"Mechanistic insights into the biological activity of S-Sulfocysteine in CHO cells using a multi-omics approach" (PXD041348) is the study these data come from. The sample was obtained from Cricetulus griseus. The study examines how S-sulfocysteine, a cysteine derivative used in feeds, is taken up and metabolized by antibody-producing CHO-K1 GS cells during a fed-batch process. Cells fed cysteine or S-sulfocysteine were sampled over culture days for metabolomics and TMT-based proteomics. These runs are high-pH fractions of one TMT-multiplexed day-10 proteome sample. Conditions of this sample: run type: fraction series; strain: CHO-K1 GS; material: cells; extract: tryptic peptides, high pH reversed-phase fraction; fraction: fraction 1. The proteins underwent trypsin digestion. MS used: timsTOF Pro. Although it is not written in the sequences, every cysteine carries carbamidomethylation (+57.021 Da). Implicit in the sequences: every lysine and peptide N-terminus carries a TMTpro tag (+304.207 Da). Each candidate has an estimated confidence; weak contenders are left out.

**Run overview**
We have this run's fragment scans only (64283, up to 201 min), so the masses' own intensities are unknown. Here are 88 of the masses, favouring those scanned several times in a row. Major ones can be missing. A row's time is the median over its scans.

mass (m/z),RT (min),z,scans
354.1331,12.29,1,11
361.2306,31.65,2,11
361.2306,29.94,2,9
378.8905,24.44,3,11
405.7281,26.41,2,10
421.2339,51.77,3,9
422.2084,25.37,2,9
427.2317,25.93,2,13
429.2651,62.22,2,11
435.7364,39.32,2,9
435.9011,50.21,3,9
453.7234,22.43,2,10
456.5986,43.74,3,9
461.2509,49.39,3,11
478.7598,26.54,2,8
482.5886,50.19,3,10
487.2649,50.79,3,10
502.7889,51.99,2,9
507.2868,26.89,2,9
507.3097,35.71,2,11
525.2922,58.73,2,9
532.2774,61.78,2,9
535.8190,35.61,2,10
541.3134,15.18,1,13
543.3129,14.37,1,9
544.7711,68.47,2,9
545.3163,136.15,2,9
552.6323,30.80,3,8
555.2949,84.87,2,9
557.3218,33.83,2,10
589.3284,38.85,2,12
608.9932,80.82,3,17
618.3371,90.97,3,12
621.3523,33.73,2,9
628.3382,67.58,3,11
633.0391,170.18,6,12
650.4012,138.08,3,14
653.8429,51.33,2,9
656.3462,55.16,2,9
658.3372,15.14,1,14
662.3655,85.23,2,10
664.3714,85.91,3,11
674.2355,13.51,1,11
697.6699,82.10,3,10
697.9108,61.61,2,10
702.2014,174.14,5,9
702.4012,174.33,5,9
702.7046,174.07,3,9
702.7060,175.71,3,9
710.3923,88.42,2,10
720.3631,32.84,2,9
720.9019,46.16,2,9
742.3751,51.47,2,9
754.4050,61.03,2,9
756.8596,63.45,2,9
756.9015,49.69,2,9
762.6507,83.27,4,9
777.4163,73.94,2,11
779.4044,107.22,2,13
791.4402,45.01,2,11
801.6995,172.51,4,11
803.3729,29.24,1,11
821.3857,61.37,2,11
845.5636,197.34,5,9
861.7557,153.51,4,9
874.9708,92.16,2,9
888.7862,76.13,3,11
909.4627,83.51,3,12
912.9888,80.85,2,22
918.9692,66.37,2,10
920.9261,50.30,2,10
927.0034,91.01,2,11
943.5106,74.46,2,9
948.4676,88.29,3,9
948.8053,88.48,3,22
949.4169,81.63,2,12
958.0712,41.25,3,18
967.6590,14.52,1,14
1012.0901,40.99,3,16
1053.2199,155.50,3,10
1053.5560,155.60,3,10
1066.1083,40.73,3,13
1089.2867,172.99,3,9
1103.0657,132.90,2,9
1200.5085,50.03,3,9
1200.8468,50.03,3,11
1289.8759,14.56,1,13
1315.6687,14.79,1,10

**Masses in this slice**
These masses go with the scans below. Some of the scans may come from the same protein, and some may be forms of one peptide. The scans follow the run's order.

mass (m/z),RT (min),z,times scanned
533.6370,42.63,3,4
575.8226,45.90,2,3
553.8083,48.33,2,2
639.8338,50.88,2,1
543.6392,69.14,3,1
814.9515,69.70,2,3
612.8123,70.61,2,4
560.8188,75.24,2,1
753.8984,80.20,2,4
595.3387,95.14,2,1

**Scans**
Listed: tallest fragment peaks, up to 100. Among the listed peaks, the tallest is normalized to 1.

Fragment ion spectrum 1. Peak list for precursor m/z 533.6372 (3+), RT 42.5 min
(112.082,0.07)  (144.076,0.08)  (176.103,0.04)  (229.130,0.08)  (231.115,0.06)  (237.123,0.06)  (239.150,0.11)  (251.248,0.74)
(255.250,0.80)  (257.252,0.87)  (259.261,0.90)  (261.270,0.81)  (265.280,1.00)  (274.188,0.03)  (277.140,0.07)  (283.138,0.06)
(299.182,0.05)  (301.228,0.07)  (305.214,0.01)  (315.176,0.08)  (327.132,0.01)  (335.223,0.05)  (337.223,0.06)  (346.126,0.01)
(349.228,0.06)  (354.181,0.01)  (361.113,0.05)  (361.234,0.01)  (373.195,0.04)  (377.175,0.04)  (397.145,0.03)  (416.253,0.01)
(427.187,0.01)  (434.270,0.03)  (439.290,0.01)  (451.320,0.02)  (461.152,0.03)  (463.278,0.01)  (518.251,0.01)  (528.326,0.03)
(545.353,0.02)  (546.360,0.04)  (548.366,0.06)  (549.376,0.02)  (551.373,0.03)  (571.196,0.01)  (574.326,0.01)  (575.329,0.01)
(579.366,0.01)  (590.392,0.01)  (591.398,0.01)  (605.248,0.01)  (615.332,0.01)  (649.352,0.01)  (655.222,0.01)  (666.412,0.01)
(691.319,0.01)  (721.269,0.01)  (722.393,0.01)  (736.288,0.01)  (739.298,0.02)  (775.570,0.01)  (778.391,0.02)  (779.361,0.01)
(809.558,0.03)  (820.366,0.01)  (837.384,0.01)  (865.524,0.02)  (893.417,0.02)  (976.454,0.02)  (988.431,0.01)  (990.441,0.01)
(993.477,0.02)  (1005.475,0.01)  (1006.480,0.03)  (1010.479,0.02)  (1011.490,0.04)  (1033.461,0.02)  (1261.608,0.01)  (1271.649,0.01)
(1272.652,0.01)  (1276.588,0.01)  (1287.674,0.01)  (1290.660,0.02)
Leading candidate: QSEEDVRK 30%
Protein: NEDD8 ultimate buster 1 (Nub1, A0A8C2MF37), if the peptide is right
Assigned peaks:
mz,ion
451.32,y1
649.35,b3
778.39,b4
893.42,b5
590.39,y2-NH3
305.21,cleaved tag

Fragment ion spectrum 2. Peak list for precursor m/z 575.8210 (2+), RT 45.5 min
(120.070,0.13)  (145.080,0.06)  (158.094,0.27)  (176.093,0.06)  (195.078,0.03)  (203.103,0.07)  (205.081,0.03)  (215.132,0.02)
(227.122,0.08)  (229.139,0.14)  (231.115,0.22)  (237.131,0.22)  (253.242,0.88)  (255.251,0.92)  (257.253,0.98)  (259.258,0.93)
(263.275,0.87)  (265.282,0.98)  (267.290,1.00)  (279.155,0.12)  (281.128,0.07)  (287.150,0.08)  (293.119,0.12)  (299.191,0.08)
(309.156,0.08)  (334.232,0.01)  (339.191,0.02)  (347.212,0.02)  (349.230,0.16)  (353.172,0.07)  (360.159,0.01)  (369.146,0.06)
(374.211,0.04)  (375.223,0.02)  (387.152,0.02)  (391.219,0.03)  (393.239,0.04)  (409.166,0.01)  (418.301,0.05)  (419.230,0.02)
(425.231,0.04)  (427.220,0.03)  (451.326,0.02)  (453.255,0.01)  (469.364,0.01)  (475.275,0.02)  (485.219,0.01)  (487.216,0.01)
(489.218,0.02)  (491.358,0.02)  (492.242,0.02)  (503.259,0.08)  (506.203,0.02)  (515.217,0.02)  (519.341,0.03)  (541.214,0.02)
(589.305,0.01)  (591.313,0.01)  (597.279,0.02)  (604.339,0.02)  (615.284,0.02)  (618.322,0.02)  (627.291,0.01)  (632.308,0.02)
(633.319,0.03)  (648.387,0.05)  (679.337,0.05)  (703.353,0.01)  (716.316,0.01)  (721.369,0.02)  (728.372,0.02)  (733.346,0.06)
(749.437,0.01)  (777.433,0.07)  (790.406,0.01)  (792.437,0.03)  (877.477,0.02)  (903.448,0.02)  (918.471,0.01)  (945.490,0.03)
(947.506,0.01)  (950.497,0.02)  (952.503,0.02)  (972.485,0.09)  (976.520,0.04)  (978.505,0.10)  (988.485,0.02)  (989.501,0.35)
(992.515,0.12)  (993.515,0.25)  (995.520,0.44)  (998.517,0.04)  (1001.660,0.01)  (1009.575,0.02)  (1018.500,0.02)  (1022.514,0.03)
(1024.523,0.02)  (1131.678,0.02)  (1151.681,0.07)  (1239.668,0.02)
Leading candidate: LTEEQAR 70%; else ITEEQAR 20%
I/L variants: identical fragment masses.
Protein: Melanotransferrin (I79_000613, G3GSJ8)
Assigned peaks (top candidate):
mz,ion
374.21,y3
503.26,y4
632.31,y5
733.35,y6
418.30,b1
519.34,b2
648.39,b3
777.43,b4
976.52,b6
158.09,y1-NH3
615.28,y5-NH3
716.32,y6-NH3
491.36,a2
749.44,a4

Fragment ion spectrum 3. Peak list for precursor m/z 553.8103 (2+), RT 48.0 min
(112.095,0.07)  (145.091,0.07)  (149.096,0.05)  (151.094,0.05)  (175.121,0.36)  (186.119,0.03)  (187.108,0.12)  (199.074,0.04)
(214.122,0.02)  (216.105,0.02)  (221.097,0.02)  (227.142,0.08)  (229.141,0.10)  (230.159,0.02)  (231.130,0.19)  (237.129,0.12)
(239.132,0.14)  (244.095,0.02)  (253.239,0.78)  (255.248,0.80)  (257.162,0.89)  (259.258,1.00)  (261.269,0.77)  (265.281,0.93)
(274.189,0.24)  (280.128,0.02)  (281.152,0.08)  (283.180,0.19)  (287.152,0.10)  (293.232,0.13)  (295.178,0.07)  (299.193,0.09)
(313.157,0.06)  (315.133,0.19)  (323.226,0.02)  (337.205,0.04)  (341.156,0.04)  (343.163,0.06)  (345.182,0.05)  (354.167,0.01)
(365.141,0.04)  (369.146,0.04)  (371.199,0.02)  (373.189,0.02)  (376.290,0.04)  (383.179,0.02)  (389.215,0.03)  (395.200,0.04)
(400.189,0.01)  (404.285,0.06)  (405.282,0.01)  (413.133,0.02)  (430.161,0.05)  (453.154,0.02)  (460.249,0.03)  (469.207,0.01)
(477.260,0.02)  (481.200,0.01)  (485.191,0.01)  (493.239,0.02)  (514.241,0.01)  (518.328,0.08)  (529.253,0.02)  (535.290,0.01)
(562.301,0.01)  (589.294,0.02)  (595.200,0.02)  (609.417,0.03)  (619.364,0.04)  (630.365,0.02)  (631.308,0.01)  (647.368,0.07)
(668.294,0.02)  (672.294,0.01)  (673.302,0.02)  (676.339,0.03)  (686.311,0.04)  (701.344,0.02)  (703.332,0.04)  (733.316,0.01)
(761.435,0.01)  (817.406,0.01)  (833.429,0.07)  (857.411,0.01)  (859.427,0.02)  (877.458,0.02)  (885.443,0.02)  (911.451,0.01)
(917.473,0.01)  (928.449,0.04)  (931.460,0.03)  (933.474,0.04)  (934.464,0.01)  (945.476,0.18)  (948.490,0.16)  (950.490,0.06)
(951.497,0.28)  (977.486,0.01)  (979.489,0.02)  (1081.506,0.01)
Leading candidate: VNEADVR 99%
Protein: Melanotransferrin (I79_000613, G3GSJ8)
Assigned peaks:
mz,ion
175.12,y1
274.19,y2
389.22,y3
460.25,y4
589.29,y5
703.33,y6
404.29,b1
518.33,b2
647.37,b3
833.43,b5
257.16,y2-NH3
371.20,y3-H2O
686.31,y6-NH3
343.16,y6-H2O^2
376.29,a1
619.36,a3
315.13,NEA internal

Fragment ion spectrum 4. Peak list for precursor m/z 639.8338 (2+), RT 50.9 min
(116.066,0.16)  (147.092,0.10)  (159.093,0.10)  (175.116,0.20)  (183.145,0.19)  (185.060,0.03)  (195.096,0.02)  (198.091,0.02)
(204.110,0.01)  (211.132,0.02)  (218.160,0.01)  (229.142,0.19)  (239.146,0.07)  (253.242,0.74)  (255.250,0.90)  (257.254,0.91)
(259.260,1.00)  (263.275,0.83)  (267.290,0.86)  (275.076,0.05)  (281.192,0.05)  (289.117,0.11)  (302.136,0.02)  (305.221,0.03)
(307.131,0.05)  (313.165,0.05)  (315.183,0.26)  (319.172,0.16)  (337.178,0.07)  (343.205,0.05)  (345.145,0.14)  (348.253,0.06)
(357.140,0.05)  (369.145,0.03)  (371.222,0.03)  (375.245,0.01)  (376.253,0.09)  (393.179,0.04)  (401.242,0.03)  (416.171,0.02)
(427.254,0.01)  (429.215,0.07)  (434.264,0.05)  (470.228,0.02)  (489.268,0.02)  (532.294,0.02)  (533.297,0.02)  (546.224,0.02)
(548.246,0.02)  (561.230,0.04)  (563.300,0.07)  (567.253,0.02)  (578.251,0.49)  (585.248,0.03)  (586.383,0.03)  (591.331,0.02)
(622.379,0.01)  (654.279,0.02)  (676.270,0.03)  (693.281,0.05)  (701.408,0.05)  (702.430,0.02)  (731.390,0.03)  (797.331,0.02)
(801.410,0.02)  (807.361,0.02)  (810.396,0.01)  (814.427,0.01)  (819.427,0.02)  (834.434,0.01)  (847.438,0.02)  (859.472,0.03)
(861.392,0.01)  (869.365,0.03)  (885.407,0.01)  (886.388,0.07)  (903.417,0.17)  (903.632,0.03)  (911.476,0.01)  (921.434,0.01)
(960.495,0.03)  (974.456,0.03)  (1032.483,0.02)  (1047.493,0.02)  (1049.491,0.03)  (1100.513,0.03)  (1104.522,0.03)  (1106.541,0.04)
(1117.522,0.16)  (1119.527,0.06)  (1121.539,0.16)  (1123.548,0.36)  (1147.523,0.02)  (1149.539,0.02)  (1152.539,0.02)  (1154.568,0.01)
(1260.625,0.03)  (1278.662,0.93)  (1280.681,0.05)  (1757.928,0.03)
Leading candidate: APLDGSDSGR 90%
Protein: Bromodomain adjacent to zinc finger domain protein 1A (H671_5g14938, A0A061I383)
Assigned peaks:
mz,ion
175.12,y1
319.17,y3
578.25,y6
693.28,y7
903.42,y9
376.25,b1
586.38,b3
701.41,b4
960.50,b7
561.23,y6-NH3
885.41,y9-H2O
886.39,y9-NH3
348.25,a1
1278.66,precursor

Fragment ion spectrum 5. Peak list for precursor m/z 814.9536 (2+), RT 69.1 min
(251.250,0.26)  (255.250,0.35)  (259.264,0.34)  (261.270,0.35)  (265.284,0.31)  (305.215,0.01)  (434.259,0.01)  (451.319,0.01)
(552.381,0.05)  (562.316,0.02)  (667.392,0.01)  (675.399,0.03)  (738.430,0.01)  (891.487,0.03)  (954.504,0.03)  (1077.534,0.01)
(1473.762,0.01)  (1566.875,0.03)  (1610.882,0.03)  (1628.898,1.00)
Leading candidate: EQITDADTK 90%
Protein: Bromodomain adjacent to zinc finger domain protein 1A (H671_5g14938, A0A061I383)
Assigned peaks:
mz,ion
451.32,y1
667.39,y3
738.43,y4
954.50,y6
434.26,b1
562.32,b2
675.40,b3
1077.53,b7
1628.90,precursor
305.22,cleaved tag

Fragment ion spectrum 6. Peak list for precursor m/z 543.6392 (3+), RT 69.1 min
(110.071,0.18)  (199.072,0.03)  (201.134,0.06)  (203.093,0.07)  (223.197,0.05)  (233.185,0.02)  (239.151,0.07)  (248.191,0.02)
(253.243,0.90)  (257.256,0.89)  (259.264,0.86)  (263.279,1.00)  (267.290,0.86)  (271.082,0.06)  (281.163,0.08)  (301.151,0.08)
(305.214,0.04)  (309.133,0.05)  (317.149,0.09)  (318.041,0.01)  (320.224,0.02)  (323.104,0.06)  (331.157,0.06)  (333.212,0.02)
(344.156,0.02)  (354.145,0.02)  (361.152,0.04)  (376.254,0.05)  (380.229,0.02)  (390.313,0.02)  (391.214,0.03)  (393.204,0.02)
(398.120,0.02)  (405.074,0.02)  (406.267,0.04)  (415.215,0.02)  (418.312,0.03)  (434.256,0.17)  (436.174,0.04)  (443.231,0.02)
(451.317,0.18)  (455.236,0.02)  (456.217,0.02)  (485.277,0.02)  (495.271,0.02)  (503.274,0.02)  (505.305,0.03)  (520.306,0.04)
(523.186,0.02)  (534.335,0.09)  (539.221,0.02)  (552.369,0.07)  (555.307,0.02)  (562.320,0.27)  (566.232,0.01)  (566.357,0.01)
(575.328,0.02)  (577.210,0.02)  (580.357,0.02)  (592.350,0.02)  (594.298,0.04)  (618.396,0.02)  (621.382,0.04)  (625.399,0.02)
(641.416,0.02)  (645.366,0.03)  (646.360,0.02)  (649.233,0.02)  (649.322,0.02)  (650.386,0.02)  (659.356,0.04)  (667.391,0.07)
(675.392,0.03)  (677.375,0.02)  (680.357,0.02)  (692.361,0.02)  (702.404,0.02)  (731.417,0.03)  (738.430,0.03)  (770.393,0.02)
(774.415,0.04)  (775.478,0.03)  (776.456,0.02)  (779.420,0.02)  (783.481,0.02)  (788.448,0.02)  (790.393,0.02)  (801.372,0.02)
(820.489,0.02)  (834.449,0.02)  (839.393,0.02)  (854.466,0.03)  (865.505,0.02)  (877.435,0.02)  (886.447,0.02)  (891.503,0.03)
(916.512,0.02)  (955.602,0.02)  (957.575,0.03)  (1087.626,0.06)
The same neutral mass as scan 5, in a different charge state and at about the same time. The peaks in common include scan 5's b1, b2, b3, y1, y3 and y4.
Leading candidate: EQITDADTK 90%
Protein: Bromodomain adjacent to zinc finger domain protein 1A (H671_5g14938, A0A061I383)
Assigned peaks:
mz,ion
451.32,y1
552.37,y2
667.39,y3
738.43,y4
434.26,b1
562.32,b2
675.39,b3
776.46,b4
406.27,a1
305.21,cleaved tag

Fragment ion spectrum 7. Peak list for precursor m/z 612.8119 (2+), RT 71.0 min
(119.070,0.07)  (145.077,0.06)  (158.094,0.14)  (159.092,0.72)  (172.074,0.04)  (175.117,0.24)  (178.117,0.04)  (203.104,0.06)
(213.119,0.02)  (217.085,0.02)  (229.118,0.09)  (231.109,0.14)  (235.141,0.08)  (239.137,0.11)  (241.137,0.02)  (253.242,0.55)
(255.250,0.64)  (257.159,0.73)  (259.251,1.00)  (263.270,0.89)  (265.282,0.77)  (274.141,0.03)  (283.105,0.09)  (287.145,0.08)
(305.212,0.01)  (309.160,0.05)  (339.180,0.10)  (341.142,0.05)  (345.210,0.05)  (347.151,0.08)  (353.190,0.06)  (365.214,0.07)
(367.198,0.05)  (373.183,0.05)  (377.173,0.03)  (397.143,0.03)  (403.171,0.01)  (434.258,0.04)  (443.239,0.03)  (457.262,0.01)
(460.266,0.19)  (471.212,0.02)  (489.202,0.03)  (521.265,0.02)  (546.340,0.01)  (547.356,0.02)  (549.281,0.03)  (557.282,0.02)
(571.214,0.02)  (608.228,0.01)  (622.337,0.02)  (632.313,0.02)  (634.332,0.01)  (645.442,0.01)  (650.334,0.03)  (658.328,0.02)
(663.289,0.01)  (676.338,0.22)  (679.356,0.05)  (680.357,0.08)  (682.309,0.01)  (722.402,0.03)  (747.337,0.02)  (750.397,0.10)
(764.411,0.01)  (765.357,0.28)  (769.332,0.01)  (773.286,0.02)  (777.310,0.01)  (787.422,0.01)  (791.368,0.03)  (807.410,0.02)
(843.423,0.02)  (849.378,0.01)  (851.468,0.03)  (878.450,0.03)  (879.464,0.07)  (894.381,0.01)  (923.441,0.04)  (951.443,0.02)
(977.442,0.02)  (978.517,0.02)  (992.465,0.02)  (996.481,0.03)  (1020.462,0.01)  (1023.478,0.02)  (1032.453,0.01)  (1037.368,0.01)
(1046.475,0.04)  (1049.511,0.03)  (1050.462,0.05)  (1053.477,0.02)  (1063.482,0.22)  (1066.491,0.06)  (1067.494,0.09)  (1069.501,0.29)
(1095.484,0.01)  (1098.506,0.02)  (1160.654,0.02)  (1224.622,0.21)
Leading candidate: EDTDWVR 98%
Protein: Protein canopy homolog 3 (Cnpy3, A0A061IPQ3)
Assigned peaks:
mz,ion
175.12,y1
460.27,y3
676.34,y5
791.37,y6
434.26,b1
549.28,b2
650.33,b3
765.36,b4
951.44,b5
158.09,y1-NH3
257.16,y2-NH3
443.24,y3-NH3
557.28,y4-H2O
658.33,y5-H2O
632.31,b3-H2O
747.34,b4-H2O
622.34,a3
923.44,a5
1224.62,precursor
159.09,imm(W)
305.21,cleaved tag

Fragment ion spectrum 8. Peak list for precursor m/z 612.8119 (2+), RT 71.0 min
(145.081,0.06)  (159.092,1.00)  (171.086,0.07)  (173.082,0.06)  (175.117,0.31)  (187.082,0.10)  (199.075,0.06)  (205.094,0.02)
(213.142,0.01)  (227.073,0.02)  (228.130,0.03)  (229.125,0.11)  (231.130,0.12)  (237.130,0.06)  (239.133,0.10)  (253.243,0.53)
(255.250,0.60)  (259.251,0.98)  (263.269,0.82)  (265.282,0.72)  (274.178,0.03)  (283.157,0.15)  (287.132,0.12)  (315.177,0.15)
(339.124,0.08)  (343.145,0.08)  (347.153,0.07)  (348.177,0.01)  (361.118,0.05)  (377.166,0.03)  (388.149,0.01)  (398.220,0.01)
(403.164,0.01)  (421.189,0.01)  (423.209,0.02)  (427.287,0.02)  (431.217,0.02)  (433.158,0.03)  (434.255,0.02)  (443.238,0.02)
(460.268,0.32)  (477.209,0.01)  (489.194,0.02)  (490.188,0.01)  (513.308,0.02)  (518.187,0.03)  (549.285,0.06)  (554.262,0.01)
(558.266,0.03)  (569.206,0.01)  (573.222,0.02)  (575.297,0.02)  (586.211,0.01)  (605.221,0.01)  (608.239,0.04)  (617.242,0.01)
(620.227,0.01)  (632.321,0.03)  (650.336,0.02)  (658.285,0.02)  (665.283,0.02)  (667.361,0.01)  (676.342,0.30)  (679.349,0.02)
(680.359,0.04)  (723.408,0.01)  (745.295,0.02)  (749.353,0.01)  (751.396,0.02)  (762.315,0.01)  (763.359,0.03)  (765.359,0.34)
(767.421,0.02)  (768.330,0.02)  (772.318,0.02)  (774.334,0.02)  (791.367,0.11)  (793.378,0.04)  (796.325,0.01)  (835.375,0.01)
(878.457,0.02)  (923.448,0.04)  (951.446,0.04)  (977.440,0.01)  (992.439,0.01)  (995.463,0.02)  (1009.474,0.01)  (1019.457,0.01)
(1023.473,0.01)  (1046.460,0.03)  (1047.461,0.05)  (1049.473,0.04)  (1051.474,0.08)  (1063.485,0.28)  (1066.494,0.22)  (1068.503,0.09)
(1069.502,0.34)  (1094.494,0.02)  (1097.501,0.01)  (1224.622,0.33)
The same precursor as scan 7 and at about the same time. Recurring here: scan 7's b2, b3, b4, b5, y1, y3, y5 and y6.
Leading candidate: EDTDWVR 98%
Protein: Protein canopy homolog 3 (Cnpy3, A0A061IPQ3)
Assigned peaks:
mz,ion
175.12,y1
460.27,y3
575.30,y4
676.34,y5
791.37,y6
434.26,b1
549.29,b2
650.34,b3
765.36,b4
951.45,b5
443.24,y3-NH3
558.27,y4-NH3
774.33,y6-NH3
632.32,b3-H2O
923.45,a5
1224.62,precursor
403.16,TDW internal
518.19,DTDW internal
159.09,imm(W)

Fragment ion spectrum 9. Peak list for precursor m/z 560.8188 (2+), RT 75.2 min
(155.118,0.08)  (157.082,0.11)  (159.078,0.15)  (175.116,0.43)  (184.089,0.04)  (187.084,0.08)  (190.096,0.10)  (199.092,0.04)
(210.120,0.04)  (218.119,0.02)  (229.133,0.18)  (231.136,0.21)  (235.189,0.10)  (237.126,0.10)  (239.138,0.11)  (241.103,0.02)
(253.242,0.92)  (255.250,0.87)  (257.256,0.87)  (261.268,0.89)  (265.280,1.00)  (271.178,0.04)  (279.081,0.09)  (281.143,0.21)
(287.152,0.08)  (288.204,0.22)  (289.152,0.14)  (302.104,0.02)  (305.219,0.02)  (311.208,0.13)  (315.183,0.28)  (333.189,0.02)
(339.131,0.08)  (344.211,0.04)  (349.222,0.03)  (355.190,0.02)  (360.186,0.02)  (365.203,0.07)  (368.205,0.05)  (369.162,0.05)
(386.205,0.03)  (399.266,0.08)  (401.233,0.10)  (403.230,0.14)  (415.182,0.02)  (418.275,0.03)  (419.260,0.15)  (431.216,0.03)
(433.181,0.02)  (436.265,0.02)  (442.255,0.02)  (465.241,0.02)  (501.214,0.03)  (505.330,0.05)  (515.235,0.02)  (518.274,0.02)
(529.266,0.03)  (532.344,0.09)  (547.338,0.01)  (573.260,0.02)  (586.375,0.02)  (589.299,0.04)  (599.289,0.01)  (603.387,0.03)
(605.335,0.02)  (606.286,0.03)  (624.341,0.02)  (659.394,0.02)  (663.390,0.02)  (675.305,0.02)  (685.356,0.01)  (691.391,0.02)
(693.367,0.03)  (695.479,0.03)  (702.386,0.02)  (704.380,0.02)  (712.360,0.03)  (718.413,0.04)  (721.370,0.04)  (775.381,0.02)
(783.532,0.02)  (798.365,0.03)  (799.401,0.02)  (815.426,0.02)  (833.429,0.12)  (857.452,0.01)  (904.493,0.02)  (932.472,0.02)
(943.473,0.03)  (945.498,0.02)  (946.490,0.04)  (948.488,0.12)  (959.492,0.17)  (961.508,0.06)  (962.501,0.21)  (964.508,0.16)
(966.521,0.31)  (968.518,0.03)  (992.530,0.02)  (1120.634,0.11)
Leading candidate: NIADDLR 75%
Protein: Bromodomain adjacent to zinc finger domain protein 1A (H671_5g14938, A0A061I383), if the peptide is right
Assigned peaks:
mz,ion
175.12,y1
288.20,y2
403.23,y3
589.30,y5
702.39,y6
419.26,b1
532.34,b2
603.39,b3
718.41,b4
833.43,b5
271.18,y2-NH3
386.21,y3-NH3
685.36,y6-NH3
815.43,b5-H2O
1120.63,precursor

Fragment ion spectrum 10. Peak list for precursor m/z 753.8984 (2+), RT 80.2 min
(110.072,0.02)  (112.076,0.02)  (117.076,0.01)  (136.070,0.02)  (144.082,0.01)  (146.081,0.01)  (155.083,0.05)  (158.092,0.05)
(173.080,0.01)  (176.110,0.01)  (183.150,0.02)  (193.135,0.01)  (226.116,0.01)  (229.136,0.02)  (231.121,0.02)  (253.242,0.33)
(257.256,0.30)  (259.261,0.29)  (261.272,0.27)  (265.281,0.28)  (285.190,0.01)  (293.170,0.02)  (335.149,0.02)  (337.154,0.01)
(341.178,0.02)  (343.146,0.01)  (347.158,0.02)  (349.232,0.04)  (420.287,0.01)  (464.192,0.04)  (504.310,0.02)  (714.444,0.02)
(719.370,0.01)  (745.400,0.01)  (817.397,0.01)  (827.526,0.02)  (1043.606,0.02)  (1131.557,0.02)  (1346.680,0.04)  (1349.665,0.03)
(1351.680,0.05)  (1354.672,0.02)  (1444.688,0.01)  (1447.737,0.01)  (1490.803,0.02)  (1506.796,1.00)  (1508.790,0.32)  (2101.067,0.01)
Leading candidate: AAGPLLTDECR 90%
Protein: ADP-ribose glycohydrolase MACROD1 isoform X3 (Macrod1, A0A9J7JJY7)
Assigned peaks:
mz,ion
335.15,y2
464.19,y3
504.31,b3
714.44,b5
827.53,b6
1043.61,b8
158.09,y1-NH3
1506.80,precursor

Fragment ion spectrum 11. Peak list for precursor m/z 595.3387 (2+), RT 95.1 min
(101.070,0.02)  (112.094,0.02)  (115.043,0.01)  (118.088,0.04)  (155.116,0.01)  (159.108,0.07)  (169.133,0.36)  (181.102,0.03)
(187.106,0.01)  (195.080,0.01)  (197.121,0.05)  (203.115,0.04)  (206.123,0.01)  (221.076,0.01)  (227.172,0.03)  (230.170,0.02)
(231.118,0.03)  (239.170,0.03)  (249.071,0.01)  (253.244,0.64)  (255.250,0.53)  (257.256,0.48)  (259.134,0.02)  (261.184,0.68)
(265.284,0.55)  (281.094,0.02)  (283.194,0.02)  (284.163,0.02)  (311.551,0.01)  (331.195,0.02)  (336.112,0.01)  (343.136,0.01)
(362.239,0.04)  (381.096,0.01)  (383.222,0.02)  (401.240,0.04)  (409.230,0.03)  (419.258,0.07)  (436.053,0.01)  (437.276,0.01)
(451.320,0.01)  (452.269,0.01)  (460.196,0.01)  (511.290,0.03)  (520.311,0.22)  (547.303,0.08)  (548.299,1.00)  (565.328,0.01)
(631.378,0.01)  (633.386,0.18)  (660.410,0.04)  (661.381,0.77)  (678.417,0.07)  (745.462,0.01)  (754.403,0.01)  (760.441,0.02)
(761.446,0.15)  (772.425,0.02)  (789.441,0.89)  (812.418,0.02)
Leading candidate: GGEIQPVSV 98%
Protein: 10 kDa heat shock protein, mitochondrial (H671_2g6480, A0A061ID29)
Assigned peaks:
mz,ion
118.09,y1
401.24,y4
362.24,b1
419.26,b2
548.30,b3
661.38,b4
789.44,b5
187.11,y2-H2O
383.22,y4-H2O
511.29,y5-H2O
754.40,y7-NH3
772.43,b5-NH3
520.31,a3
633.39,a4
761.45,a5
284.16,PVS internal
101.07,imm(Q)

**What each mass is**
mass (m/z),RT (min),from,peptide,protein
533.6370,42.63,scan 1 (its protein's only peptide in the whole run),QSEEDVRK (only a guess),"Nub1, if the peptide is right (rests on one peptide)"
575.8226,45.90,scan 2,LTEEQAR (I or L uncertain),Melanotransferrin (G3GSJ8)
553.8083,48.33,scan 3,VNEADVR,Melanotransferrin (G3GSJ8)
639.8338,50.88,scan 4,APLDGSDSGR,Bromodomain adjacent to zinc finger domain protein 1A (A0A061I383)
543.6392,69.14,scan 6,EQITDADTK,Bromodomain adjacent to zinc finger domain protein 1A (A0A061I383)
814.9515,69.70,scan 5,EQITDADTK,Bromodomain adjacent to zinc finger domain protein 1A (A0A061I383)
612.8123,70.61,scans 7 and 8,EDTDWVR,Cnpy3
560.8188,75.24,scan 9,NIADDLR (uncertain),"Bromodomain adjacent to zinc finger domain protein 1A (A0A061I383), if the peptide is right"
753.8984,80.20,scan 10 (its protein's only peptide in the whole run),AAGPLLTDECR,Macrod1 (rests on one peptide)
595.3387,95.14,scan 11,GGEIQPVSV,"10 kDa heat shock protein, mitochondrial (A0A061ID29)"

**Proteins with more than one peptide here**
- Scans 2 and 3: 2 peptides of Melanotransferrin (I79_000613, G3GSJ8). These scans cover residues 154-160 and 725-731 of its 1536 residues.
- Scans 4, 5 and 6: 2 peptides of Bromodomain adjacent to zinc finger domain protein 1A (H671_5g14938, A0A061I383). These scans cover residues 813-821 and 1414-1423 of its 2044 residues. Scan 9 may belong here too.